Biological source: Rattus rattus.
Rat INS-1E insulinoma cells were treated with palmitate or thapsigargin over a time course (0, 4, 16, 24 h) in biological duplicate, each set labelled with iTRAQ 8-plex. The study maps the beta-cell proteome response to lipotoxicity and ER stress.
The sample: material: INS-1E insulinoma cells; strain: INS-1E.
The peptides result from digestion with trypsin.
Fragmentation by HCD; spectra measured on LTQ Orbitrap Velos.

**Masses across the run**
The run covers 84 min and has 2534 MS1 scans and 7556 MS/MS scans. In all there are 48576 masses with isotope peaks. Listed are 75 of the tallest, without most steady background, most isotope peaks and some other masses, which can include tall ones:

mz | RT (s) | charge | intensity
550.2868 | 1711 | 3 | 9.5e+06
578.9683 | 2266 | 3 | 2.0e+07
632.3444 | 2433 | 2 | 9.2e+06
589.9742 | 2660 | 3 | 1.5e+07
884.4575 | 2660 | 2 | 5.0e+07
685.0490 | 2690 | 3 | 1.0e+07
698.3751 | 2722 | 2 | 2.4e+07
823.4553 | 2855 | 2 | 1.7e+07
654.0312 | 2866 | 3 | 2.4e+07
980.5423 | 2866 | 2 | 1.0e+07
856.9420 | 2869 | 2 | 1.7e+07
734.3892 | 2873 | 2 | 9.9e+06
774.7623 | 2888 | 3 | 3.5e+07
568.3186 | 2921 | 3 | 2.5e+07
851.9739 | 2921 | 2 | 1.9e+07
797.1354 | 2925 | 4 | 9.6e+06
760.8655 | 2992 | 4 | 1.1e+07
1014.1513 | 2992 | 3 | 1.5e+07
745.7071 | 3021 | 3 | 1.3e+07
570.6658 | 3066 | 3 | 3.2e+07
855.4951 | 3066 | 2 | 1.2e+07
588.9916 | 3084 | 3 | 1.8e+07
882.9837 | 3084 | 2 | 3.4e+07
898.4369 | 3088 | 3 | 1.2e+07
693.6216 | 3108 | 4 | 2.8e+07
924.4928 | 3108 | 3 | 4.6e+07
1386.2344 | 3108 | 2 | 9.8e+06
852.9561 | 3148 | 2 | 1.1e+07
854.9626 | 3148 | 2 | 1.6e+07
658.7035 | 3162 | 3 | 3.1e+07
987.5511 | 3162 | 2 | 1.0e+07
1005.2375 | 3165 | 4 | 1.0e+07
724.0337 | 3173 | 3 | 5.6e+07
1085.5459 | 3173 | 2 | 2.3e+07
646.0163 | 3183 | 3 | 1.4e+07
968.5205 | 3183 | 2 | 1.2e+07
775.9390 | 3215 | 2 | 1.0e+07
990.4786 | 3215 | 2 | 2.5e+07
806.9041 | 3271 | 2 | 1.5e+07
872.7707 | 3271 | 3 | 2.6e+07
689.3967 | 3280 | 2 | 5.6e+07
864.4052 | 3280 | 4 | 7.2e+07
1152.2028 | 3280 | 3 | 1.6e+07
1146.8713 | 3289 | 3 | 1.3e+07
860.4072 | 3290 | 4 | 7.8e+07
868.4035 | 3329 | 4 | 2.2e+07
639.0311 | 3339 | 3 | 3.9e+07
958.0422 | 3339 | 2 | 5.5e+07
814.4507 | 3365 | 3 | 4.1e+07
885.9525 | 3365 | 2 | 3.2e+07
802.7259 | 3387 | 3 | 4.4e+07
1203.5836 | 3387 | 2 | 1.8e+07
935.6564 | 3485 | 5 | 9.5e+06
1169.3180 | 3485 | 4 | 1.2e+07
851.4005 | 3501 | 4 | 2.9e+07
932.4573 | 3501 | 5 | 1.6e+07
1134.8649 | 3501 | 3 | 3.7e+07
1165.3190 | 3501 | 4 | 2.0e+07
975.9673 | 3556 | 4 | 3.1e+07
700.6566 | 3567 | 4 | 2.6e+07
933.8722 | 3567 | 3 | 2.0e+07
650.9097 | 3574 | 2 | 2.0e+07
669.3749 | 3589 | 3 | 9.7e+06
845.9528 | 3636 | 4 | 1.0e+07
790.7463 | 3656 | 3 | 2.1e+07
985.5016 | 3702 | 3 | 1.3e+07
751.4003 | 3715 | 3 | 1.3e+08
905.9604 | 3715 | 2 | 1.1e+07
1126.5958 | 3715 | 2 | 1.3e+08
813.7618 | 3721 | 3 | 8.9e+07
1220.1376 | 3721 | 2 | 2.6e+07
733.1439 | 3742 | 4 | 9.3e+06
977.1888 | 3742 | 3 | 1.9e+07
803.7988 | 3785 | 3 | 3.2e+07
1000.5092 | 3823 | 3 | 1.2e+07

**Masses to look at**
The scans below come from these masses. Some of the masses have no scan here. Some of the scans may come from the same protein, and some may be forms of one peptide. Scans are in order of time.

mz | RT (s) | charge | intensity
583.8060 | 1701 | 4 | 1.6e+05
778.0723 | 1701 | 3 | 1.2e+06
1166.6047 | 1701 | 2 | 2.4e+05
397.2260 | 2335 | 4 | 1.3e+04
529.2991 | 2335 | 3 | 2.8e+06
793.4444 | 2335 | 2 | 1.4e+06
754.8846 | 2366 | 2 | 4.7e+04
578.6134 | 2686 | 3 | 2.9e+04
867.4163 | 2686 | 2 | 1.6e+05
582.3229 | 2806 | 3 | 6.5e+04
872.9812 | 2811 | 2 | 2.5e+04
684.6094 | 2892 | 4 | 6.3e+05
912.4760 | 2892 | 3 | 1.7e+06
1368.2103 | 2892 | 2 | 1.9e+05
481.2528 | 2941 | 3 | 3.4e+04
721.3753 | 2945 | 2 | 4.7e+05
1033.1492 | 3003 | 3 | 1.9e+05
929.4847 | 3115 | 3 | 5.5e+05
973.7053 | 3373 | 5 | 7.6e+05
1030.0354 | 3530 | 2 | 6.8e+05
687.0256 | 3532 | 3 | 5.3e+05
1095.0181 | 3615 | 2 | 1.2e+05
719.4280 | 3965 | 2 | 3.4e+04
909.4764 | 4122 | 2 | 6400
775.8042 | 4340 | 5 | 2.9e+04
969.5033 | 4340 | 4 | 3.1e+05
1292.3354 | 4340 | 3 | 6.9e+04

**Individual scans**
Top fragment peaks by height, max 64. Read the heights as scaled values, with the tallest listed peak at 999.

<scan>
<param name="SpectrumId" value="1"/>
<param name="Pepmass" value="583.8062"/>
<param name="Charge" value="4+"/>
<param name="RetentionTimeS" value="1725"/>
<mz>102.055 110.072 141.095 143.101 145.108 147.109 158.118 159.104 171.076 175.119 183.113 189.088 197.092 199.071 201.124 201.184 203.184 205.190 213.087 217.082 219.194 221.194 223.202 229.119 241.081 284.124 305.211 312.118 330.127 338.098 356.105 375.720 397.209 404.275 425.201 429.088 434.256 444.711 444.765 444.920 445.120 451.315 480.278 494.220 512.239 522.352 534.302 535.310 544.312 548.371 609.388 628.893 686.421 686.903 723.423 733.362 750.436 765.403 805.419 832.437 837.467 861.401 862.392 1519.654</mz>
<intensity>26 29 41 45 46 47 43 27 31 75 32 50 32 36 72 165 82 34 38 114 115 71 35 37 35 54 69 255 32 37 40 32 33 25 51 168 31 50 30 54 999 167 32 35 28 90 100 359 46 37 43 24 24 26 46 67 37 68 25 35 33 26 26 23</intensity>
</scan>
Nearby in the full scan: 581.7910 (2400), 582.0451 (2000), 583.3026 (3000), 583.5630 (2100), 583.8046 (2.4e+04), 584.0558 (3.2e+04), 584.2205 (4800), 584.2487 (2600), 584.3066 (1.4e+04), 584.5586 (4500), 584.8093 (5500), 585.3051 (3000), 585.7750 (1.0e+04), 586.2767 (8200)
Suggested sequence: [Acetyl]-ATDISESSGADTK[iTRAQ8plex]NSAK[iTRAQ8plex]
Conf.: 99%
Protein: Density-regulated protein (Denr, B0BNB2, Rattus norvegicus)
Matched peaks:
y1: 451.315
y2: 522.352
y3: 609.388
y4: 723.423
y6 2+: 628.893
y7 2+: 686.421
y9 2+: 750.436
y11 2+: 837.467
b3: 330.127
b13 2+: 805.419
b14 2+: 862.392
b2-H2O: 197.092
b3-H2O: 312.118
b4-H2O: 425.201
b5-H2O: 512.239
imm(E): 102.055
whole tag: 305.211

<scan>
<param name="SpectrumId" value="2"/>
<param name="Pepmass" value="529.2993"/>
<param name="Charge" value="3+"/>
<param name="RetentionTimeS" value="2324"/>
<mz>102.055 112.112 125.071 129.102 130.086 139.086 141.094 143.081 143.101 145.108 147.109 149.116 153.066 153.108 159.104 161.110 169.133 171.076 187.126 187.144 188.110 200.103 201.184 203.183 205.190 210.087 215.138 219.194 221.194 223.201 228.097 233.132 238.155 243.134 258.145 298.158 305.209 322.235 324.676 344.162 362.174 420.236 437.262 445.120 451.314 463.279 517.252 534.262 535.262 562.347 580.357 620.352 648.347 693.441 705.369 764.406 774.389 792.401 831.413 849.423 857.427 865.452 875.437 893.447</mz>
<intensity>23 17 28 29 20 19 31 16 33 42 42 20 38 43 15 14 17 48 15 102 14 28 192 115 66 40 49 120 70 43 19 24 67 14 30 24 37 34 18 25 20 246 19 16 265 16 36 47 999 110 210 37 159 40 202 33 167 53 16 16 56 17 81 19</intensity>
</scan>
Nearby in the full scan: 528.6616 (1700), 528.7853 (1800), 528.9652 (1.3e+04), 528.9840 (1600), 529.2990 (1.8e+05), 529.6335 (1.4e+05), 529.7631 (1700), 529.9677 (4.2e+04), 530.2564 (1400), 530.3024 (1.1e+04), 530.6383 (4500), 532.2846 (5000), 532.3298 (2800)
Suggested sequence: [iTRAQ8plex]-DDLGSTLEK[iTRAQ8plex]
Conf.: 99%
Protein: a variant or close relative of Core histone macro-H2A.1 (Macroh2a1, Q02874, Rattus norvegicus)
Matched peaks:
y1: 451.314
y2: 580.357
y3: 693.441
b1: 420.236
b2: 535.262
b3: 648.347
b4: 705.369
b5: 792.401
b6: 893.447
y2-H2O: 562.347
b2-H2O: 517.252
b5-H2O: 774.389
b6-H2O: 875.437
a3: 620.352
a5: 764.406
a6: 865.452
int. TL-CO: 187.144
int. TL: 215.138
int. LE: 243.134
int. LGS: 258.145
imm(E): 102.055
whole tag: 305.209

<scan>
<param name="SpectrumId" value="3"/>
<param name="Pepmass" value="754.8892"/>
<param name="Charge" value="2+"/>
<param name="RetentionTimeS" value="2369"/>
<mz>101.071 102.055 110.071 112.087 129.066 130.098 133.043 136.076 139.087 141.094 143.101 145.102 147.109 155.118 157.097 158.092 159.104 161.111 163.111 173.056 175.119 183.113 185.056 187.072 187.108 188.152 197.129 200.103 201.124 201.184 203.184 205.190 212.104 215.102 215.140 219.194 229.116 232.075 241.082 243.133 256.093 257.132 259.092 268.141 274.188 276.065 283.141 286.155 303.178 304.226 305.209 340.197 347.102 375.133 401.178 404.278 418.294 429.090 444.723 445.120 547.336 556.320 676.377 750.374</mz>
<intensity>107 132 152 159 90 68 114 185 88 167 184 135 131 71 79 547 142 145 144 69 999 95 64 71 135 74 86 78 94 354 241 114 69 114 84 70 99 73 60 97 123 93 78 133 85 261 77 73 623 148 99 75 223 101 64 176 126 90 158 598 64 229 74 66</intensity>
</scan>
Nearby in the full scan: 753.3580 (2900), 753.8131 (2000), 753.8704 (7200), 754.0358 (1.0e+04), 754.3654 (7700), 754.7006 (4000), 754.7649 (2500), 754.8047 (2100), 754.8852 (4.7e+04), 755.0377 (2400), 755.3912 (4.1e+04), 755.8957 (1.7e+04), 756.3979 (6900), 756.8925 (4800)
Suggested sequence: [iTRAQ8plex]-VAC[Carbamidomethyl]DVEIDGAR
Conf.: 90%
Protein: Vacuolar protein sorting 13 homolog B (Vps13b, A0A8I5Y7Q0, Rattus norvegicus)
Matched peaks:
y1: 175.119
y3: 303.178
b1: 404.278
b4: 750.374
y1-NH3: 158.092
y3-NH3: 286.155
y4-NH3: 401.178
int. AC[Carbamidomethyl]D: 347.102
int. C[Carbamidomethyl]DV: 375.133
imm(E): 102.055
imm(R-NH3): 112.087
imm(C(cam)): 133.043
whole tag: 305.209

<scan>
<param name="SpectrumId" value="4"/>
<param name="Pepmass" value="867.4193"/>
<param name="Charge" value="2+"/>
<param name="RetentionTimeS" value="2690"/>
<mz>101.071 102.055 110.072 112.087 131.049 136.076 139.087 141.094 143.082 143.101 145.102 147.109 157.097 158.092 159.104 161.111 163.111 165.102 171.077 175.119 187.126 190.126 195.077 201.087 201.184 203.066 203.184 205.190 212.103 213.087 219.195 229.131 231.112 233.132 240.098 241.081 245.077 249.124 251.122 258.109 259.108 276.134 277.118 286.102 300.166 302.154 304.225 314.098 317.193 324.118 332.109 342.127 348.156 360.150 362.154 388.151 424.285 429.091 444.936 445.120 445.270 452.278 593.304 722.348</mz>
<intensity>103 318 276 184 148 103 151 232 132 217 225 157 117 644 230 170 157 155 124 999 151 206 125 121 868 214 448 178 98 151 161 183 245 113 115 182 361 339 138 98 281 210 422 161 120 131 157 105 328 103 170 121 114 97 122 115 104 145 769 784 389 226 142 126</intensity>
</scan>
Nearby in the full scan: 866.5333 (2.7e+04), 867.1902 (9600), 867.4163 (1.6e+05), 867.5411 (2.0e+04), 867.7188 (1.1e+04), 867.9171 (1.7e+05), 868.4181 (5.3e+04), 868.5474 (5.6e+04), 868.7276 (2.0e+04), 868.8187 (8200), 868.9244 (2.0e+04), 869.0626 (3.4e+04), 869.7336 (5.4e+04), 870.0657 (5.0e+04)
Suggested sequence: [iTRAQ8plex]-FQETSDEFEAAR
Conf.: 90%
Protein: Structural maintenance of chromosomes protein 1A (Smc1a, Q9Z1M9, Rattus norvegicus)
Matched peaks:
y1: 175.119
y3: 317.193
y5: 593.304
y6: 722.348
b1: 452.278
y1-NH3: 158.092
y2-NH3: 229.131
y3-NH3: 300.166
a1: 424.285
imm(Q): 101.071
imm(E): 102.055
imm(R-NH3): 112.087

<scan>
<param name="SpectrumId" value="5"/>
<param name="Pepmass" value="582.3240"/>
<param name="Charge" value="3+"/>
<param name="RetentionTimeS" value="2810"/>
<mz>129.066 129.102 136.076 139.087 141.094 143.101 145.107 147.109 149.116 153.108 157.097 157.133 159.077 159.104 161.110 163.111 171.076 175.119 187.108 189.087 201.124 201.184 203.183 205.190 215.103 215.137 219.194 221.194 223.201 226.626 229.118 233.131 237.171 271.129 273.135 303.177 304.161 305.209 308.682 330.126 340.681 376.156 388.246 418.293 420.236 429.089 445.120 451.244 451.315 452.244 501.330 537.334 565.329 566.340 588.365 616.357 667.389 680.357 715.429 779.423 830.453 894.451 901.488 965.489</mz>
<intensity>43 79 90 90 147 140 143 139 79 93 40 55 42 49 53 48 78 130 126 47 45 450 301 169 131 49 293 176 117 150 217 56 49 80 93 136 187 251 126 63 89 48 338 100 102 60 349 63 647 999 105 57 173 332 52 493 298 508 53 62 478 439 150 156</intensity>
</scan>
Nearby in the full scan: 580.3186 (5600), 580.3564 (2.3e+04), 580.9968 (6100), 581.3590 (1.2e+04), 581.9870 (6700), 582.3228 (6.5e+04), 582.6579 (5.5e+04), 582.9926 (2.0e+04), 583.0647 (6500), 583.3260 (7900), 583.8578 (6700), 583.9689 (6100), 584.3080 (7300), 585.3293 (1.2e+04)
Suggested sequence: [iTRAQ8plex]-M[Oxidation]IDVDALTDK[iTRAQ8plex]
Conf.: 99%
Protein: Xaa-Pro aminopeptidase 1 (Xpnpep1, O54975, Rattus norvegicus)
Matched peaks:
y1: 451.315
y2: 566.340
y3: 667.389
b1: 452.244
b2: 565.329
b3: 680.357
b4: 779.423
b5: 894.451
b6: 965.489
b2-CH4SO: 501.330
b3-CH4SO: 616.357
b4-CH4SO: 715.429
b5-CH4SO: 830.453
b6-CH4SO: 901.488
a2: 537.334
int. DVD: 330.126
whole tag: 305.209

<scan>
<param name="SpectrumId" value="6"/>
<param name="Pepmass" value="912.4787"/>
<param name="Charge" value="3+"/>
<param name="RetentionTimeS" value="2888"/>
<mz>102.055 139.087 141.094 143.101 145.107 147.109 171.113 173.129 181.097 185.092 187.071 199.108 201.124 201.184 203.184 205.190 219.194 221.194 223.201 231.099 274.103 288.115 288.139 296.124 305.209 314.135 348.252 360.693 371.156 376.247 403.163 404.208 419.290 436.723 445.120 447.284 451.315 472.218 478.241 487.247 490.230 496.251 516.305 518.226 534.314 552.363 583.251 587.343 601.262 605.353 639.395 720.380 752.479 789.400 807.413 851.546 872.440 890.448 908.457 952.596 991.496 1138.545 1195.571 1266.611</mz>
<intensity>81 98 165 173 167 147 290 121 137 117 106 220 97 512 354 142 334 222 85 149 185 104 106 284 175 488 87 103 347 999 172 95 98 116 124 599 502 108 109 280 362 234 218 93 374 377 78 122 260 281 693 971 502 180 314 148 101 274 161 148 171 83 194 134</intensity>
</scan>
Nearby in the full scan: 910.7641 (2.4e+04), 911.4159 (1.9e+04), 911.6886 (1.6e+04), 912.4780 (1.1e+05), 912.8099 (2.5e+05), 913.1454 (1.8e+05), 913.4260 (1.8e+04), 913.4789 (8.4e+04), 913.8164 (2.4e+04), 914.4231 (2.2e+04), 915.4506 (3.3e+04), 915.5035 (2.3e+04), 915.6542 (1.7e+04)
Suggested sequence: [iTRAQ8plex]-AASADSTTEGAPTDGFTVLSTK[iTRAQ8plex]
Conf.: 99%
Protein: Core histone macro-H2A.1 (Macroh2a1, Q02874, Rattus norvegicus)
Matched peaks:
y1: 451.315
y2: 552.363
y3: 639.395
y4: 752.479
y5: 851.546
y6: 952.596
b1: 376.247
b2: 447.284
b3: 534.314
b4: 605.353
b5: 720.380
b6: 807.413
b7: 908.457
b9: 1138.545
b10: 1195.571
b11: 1266.611
b3-H2O: 516.305
b4-H2O: 587.343
b6-H2O: 789.400
b7-H2O: 890.448
b8-H2O: 991.496
a1: 348.252
a2: 419.290
int. PT-CO: 171.113
int. TV-CO: 173.129
int. PT-H2O: 181.097
int. AD: 187.071
int. PT: 199.108
int. TV: 201.124
int. TE: 231.099
int. SAD: 274.103
int. TEG: 288.115
int. PTD-H2O: 296.124
int. PTD: 314.135
int. PTDG: 371.156
int. PTDGF: 518.226
imm(E): 102.055
whole tag: 305.209

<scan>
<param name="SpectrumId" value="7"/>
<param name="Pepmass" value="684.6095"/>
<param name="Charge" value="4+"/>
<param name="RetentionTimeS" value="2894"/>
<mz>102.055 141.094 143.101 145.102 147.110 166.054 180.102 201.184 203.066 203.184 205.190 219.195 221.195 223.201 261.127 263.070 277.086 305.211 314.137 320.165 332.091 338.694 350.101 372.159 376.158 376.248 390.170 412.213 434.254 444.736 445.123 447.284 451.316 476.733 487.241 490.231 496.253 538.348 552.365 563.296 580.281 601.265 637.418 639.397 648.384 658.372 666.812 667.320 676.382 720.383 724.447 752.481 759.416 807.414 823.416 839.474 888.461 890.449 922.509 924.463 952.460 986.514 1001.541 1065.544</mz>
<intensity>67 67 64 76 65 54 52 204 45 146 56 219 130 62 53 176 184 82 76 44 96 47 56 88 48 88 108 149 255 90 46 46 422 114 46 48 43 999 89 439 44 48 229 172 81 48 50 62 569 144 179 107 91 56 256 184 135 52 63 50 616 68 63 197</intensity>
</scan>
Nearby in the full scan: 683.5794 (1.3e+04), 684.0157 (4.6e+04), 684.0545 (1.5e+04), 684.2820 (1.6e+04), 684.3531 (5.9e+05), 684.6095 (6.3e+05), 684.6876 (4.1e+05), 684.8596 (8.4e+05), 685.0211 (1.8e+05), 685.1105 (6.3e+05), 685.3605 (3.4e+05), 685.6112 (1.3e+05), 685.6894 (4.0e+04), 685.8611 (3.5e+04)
The same neutral mass as scan 6, in a different charge state and at about the same time. Recurring here: scan 6's b1, b2, b5, b6, y1, y2, y3 and y4.
Suggested sequence: [iTRAQ8plex]-AASADSTTEGAPTDGFTVLSTK[iTRAQ8plex]
Conf.: 90%
Protein: Core histone macro-H2A.1 (Macroh2a1, Q02874, Rattus norvegicus)
Matched peaks:
y1: 451.316
y2: 552.365
y3: 639.397
y4: 752.481
b1: 376.248
b2: 447.284
b5: 720.383
b6: 807.414
b7-H2O: 890.449
imm(E): 102.055
whole tag: 305.211

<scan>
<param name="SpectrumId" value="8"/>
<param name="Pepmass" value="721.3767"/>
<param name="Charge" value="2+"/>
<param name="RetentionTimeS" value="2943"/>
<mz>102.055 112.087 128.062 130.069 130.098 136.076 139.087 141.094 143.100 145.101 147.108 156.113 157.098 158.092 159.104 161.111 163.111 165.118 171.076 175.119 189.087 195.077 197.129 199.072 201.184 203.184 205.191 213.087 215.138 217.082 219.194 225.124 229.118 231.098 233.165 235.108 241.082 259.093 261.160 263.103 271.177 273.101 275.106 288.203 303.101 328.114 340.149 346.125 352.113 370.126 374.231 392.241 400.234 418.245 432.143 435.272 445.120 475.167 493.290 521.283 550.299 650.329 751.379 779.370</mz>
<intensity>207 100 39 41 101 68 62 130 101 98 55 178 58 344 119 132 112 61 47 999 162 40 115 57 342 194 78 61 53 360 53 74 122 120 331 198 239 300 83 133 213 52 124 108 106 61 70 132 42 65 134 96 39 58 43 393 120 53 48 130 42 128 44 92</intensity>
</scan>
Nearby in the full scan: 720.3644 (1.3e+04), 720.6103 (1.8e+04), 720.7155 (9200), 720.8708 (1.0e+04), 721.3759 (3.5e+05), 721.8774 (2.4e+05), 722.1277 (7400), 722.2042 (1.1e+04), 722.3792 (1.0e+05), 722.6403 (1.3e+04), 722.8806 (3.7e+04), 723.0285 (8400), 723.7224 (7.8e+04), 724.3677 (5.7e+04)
Suggested sequence: [iTRAQ8plex]-SEEEIDFLR
Conf.: 99%
Protein: Eukaryotic translation initiation factor 3 subunit L (Eif3l, A0A8I5ZLD0, Rattus norvegicus)
Matched peaks:
y1: 175.119
y2: 288.203
y3: 435.272
y4: 550.299
b1: 392.241
b2: 521.283
b3: 650.329
b4: 779.370
y1-NH3: 158.092
y2-NH3: 271.177
y3-NH3: 418.245
a2: 493.290
a4: 751.379
imm(E): 102.055
imm(R-NH3): 112.087

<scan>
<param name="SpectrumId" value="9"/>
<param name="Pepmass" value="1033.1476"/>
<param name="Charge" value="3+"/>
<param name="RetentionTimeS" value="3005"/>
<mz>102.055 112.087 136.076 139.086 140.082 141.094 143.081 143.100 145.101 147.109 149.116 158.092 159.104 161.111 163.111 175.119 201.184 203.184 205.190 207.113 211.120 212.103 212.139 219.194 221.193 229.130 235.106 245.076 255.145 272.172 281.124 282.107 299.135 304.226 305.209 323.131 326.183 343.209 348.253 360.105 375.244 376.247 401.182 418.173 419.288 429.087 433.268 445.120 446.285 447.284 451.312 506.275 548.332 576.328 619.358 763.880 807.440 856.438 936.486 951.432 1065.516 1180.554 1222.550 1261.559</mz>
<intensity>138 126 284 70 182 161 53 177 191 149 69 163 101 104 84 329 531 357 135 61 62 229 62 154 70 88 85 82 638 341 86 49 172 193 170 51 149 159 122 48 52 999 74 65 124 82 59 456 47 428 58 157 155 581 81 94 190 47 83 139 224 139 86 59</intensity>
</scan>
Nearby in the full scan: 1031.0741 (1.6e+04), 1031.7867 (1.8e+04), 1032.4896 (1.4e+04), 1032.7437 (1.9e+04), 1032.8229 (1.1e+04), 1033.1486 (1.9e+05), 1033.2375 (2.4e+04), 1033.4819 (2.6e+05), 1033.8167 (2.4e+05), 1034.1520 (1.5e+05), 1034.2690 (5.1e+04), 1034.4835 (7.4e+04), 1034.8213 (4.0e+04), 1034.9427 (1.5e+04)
Suggested sequence: [iTRAQ8plex]-AAEPNSFARYDFEDDEESTIYAPR
Conf.: 99%
Protein: F-box protein 38 (Fbxo38, D3ZIK8, Rattus norvegicus)
Matched peaks:
y1: 175.119
y2: 272.172
y3: 343.209
y4: 506.275
y5: 619.358
y7: 807.440
y8: 936.486
y9: 1065.516
y10: 1180.554
y21 2+: 1261.559
b1: 376.247
b2: 447.284
b3: 576.328
b11 2+: 763.880
y1-NH3: 158.092
y2-NH3: 255.145
y3-NH3: 326.183
b6-H2O: 856.438
a1: 348.253
a2: 419.288
a3: 548.332
int. SF-CO: 207.113
int. PN: 212.103
int. SF: 235.106
int. ED: 245.076
int. PNS-H2O: 281.124
int. PNS: 299.135
int. EDD: 360.105
imm(E): 102.055
imm(R-NH3): 112.087
imm(Y): 136.076
whole tag: 305.209

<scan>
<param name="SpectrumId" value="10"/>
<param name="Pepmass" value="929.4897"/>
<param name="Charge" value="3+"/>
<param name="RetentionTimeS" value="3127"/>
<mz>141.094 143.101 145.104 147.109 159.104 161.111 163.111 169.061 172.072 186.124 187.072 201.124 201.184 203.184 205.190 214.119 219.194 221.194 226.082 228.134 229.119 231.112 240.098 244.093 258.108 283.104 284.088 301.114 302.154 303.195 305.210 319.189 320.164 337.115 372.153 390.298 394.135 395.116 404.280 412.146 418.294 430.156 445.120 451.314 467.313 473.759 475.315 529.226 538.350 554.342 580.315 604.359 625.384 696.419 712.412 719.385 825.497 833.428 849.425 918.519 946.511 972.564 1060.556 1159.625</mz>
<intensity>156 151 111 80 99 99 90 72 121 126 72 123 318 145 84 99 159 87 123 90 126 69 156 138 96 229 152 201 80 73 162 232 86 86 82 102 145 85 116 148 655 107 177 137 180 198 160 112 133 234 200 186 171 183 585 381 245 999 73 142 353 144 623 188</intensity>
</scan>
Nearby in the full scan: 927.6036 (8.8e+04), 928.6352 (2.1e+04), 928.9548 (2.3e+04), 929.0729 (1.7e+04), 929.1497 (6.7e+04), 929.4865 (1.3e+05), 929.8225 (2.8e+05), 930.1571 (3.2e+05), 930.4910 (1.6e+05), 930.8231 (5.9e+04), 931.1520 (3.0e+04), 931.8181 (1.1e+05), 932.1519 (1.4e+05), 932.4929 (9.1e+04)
Suggested sequence: none found

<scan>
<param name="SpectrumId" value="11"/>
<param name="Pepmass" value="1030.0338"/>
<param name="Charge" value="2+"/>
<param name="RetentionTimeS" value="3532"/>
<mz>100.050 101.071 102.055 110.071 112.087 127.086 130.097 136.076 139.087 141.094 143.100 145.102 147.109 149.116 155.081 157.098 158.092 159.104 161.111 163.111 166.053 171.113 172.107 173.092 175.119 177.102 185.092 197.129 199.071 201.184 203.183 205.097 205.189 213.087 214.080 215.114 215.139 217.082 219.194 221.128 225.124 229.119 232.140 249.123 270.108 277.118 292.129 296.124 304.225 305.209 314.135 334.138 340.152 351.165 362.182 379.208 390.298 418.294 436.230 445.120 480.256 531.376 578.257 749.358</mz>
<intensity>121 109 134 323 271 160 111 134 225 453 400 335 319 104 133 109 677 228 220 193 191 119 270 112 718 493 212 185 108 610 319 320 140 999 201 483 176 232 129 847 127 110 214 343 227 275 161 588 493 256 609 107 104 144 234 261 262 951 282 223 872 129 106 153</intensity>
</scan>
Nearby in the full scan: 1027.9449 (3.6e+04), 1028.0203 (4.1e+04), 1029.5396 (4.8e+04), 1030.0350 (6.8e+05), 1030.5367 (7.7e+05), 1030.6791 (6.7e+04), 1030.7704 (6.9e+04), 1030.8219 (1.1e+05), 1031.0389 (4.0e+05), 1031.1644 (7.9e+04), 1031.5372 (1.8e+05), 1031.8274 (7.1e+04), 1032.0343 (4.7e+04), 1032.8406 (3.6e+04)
Suggested sequence: [iTRAQ8plex]-LLSSGFEIDTPDTFGR
Conf.: 90%
Protein: Ankyrin repeat domain 44 (Ankrd44, A0ABK0LPV5, Rattus norvegicus)
Matched peaks:
y1: 175.119
y2: 232.140
y3: 379.208
y4: 480.256
b1: 418.294
b2: 531.376
y1-NH3: 158.092
y2-NH3: 215.114
y3-NH3: 362.182
y5-NH3: 578.257
a1: 390.298
int. SGF: 292.129
int. DTP-H2O: 296.124
int. DTP: 314.135
int. GFE: 334.138
imm(E): 102.055
imm(R-NH3): 112.087
whole tag: 305.209

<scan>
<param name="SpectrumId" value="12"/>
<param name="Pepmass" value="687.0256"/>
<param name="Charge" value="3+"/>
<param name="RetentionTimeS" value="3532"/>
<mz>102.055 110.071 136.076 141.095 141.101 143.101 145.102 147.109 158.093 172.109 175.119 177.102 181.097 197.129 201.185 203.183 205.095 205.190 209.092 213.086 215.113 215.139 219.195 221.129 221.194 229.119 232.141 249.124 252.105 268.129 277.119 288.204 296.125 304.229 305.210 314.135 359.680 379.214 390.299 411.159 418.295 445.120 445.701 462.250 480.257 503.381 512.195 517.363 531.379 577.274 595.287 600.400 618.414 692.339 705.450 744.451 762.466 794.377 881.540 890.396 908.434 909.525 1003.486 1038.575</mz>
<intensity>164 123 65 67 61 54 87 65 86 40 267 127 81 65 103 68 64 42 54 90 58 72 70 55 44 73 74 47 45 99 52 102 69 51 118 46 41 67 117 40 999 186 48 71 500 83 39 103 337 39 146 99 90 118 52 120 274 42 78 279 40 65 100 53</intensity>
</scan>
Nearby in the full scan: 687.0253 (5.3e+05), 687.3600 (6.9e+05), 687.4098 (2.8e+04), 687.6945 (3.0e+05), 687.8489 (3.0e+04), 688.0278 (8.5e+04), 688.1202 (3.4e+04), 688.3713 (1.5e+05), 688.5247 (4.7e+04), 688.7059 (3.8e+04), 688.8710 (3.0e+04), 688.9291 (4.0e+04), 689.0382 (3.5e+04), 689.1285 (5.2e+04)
Same neutral mass as scan 11, at another charge and at about the same time. Shared peaks include scan 11's b1, b2, y1, y2, y3 and y4.
Suggested sequence: [iTRAQ8plex]-LLSSGFEIDTPDTFGR
Conf.: 99%
Protein: Ankyrin repeat domain 44 (Ankrd44, A0ABK0LPV5, Rattus norvegicus)
Matched peaks:
y1: 175.119
y2: 232.141
y3: 379.214
y4: 480.257
y5: 595.287
y6: 692.339
y8: 908.434
b1: 418.295
b2: 531.379
b3: 618.414
b4: 705.450
b5: 762.466
b6: 909.525
b7: 1038.575
y1-NH3: 158.093
y2-NH3: 215.113
y4-H2O: 462.250
y5-H2O: 577.274
y8-H2O: 890.396
y8-H2O 2+: 445.701
y9-H2O: 1003.486
b3-H2O: 600.400
b5-H2O: 744.451
a1: 390.299
a2: 503.381
a6: 881.540
int. GF-CO: 177.102
int. GF: 205.095
int. PD: 213.086
int. TF-CO: 221.129
int. ID: 229.119
int. TF: 249.124
int. FE: 277.119
int. DTP-H2O: 296.125
int. DTP: 314.135
imm(E): 102.055
whole tag: 305.210

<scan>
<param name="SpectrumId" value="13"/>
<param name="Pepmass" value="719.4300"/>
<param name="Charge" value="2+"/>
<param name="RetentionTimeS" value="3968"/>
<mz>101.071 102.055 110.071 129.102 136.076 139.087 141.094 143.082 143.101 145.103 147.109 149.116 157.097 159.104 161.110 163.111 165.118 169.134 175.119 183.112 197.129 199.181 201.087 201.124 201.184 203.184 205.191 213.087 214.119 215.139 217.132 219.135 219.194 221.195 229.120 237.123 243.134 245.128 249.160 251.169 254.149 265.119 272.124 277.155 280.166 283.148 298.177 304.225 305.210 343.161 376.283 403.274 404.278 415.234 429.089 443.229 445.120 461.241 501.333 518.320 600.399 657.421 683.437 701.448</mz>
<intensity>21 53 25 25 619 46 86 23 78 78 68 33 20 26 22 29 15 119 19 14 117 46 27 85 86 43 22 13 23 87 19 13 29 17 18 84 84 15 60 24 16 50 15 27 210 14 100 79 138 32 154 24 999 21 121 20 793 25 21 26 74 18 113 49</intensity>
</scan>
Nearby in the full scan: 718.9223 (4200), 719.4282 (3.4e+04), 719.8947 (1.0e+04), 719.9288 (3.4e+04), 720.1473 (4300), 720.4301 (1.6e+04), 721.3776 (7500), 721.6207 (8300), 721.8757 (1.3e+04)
Suggested sequence: [iTRAQ8plex]-VPVTYLELLS
Conf.: 98%
Protein: Endophilin-B2 (Sh3glb2, Q5PPJ9, Rattus norvegicus)
Matched peaks:
y2: 219.135
b1: 404.278
b2: 501.333
b3: 600.399
b4: 701.448
y2-H2O: 201.124
b4-H2O: 683.437
a1: 376.283
int. PVT-H2O: 280.166
int. PVT: 298.177
int. PVTY: 461.241
imm(E): 102.055
imm(Y): 136.076
whole tag: 305.210

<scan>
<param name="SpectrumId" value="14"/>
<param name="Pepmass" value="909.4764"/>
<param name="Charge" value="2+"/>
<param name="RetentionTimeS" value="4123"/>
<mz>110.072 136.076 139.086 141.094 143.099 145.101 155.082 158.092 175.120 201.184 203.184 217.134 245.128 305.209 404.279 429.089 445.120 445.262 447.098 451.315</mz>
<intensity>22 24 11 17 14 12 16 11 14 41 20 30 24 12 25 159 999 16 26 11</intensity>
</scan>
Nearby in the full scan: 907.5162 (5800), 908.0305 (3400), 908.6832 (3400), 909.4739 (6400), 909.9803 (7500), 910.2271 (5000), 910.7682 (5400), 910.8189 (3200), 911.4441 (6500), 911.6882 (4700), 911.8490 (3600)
Suggested sequence: no peptide assigned

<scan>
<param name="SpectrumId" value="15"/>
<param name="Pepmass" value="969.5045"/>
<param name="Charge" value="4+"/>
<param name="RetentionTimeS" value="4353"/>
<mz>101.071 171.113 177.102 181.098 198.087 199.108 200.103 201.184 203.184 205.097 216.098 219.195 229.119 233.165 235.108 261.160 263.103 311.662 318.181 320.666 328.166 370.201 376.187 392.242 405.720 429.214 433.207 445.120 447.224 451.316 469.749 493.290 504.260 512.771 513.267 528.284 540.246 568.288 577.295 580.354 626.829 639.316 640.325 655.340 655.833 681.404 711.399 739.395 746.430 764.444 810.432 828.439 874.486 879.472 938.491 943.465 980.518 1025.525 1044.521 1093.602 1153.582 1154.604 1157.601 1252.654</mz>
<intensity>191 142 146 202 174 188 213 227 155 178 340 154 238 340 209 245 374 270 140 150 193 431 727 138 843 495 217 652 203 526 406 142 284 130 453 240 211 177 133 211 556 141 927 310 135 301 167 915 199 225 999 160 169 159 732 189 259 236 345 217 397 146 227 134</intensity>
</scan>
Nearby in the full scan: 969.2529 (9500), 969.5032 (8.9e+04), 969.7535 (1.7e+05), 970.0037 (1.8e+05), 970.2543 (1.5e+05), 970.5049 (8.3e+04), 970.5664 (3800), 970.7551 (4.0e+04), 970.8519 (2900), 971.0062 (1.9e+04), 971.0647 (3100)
Suggested sequence: [iTRAQ8plex]-STM[Oxidation]VAQSQVGFIDFIVEPTFTVLTDM[Oxidation]TEK[iTRAQ8plex]
Conf.: 99%
Protein: Dual specificity calcium/calmodulin-dependent 3',5'-cyclic nucleotide phosphodiesterase 1C (Pde1c, Q63421, Rattus norvegicus)
Matched peaks:
y1: 451.316
y2: 580.354
y3: 681.404
y4: 828.439
y5: 943.465
y6: 1044.521
y7: 1157.601
b1: 392.242
b2: 493.290
b3: 640.325
b4: 739.395
b5: 810.432
b6: 938.491
b7: 1025.525
b8: 1153.582
b9: 1252.654
y4-CH4SO: 764.444
y4-H2O 2+: 405.720
y5-CH4SO: 879.472
y6-CH4SO: 980.518
y7-CH4SO: 1093.602
b5-CH4SO: 746.430
b6-CH4SO: 874.486
a4: 711.399
int. GFI: 318.181
int. FID: 376.187
int. GFID: 433.207
int. PTFT: 447.224
imm(Q): 101.071
b8 iso1: 1154.604

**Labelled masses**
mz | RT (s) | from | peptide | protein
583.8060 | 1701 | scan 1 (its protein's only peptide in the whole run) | [Acetyl]-ATDISESSGADTK[iTRAQ8plex]NSAK[iTRAQ8plex] | Denr (rests on one peptide)
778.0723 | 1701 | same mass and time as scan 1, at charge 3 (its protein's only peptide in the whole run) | [Acetyl]-ATDISESSGADTK[iTRAQ8plex]NSAK[iTRAQ8plex] | Denr (rests on one peptide)
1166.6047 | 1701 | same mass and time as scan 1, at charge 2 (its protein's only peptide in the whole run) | [Acetyl]-ATDISESSGADTK[iTRAQ8plex]NSAK[iTRAQ8plex] | Denr (rests on one peptide)
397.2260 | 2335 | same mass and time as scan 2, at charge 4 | [iTRAQ8plex]-DDLGSTLEK[iTRAQ8plex] | a variant or close relative of Macroh2a1
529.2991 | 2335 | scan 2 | [iTRAQ8plex]-DDLGSTLEK[iTRAQ8plex] | a variant or close relative of Macroh2a1
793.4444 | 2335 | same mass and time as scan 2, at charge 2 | [iTRAQ8plex]-DDLGSTLEK[iTRAQ8plex] | a variant or close relative of Macroh2a1
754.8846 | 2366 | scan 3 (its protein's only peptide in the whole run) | [iTRAQ8plex]-VAC[Carbamidomethyl]DVEIDGAR | Vps13b (rests on one peptide)
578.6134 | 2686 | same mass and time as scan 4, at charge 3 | [iTRAQ8plex]-FQETSDEFEAAR | Smc1a
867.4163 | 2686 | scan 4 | [iTRAQ8plex]-FQETSDEFEAAR | Smc1a
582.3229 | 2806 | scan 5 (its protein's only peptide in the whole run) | [iTRAQ8plex]-M[Oxidation]IDVDALTDK[iTRAQ8plex] | Xpnpep1 (rests on one peptide)
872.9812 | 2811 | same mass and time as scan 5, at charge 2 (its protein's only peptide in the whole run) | [iTRAQ8plex]-M[Oxidation]IDVDALTDK[iTRAQ8plex] | Xpnpep1 (rests on one peptide)
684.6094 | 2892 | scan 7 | [iTRAQ8plex]-AASADSTTEGAPTDGFTVLSTK[iTRAQ8plex] | Macroh2a1
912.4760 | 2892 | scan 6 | [iTRAQ8plex]-AASADSTTEGAPTDGFTVLSTK[iTRAQ8plex] | Macroh2a1
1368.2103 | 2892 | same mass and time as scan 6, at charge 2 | [iTRAQ8plex]-AASADSTTEGAPTDGFTVLSTK[iTRAQ8plex] | Macroh2a1
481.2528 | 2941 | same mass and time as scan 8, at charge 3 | [iTRAQ8plex]-SEEEIDFLR | Eif3l
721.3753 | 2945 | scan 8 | [iTRAQ8plex]-SEEEIDFLR | Eif3l
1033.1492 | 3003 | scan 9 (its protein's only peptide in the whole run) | [iTRAQ8plex]-AAEPNSFARYDFEDDEESTIYAPR | Fbxo38 (rests on one peptide)
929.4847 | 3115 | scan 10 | unlabelled | -
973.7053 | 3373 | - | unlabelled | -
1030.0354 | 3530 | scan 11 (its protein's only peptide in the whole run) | [iTRAQ8plex]-LLSSGFEIDTPDTFGR | Ankrd44 (rests on one peptide)
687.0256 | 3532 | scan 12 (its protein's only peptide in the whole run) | [iTRAQ8plex]-LLSSGFEIDTPDTFGR | Ankrd44 (rests on one peptide)
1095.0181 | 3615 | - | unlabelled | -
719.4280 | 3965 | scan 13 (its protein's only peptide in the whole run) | [iTRAQ8plex]-VPVTYLELLS | Sh3glb2 (rests on one peptide)
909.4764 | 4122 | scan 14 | unlabelled | -
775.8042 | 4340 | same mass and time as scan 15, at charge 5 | [iTRAQ8plex]-STM[Oxidation]VAQSQVGFIDFIVEPTFTVLTDM[Oxidation]TEK[iTRAQ8plex] | Pde1c
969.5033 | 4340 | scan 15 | [iTRAQ8plex]-STM[Oxidation]VAQSQVGFIDFIVEPTFTVLTDM[Oxidation]TEK[iTRAQ8plex] | Pde1c
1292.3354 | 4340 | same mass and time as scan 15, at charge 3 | [iTRAQ8plex]-STM[Oxidation]VAQSQVGFIDFIVEPTFTVLTDM[Oxidation]TEK[iTRAQ8plex] | Pde1c

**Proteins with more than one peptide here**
- Scans 2, 6 and 7: 2 peptides of Core histone macro-H2A.1 (Macroh2a1, Q02874, Rattus norvegicus) or of its close relatives.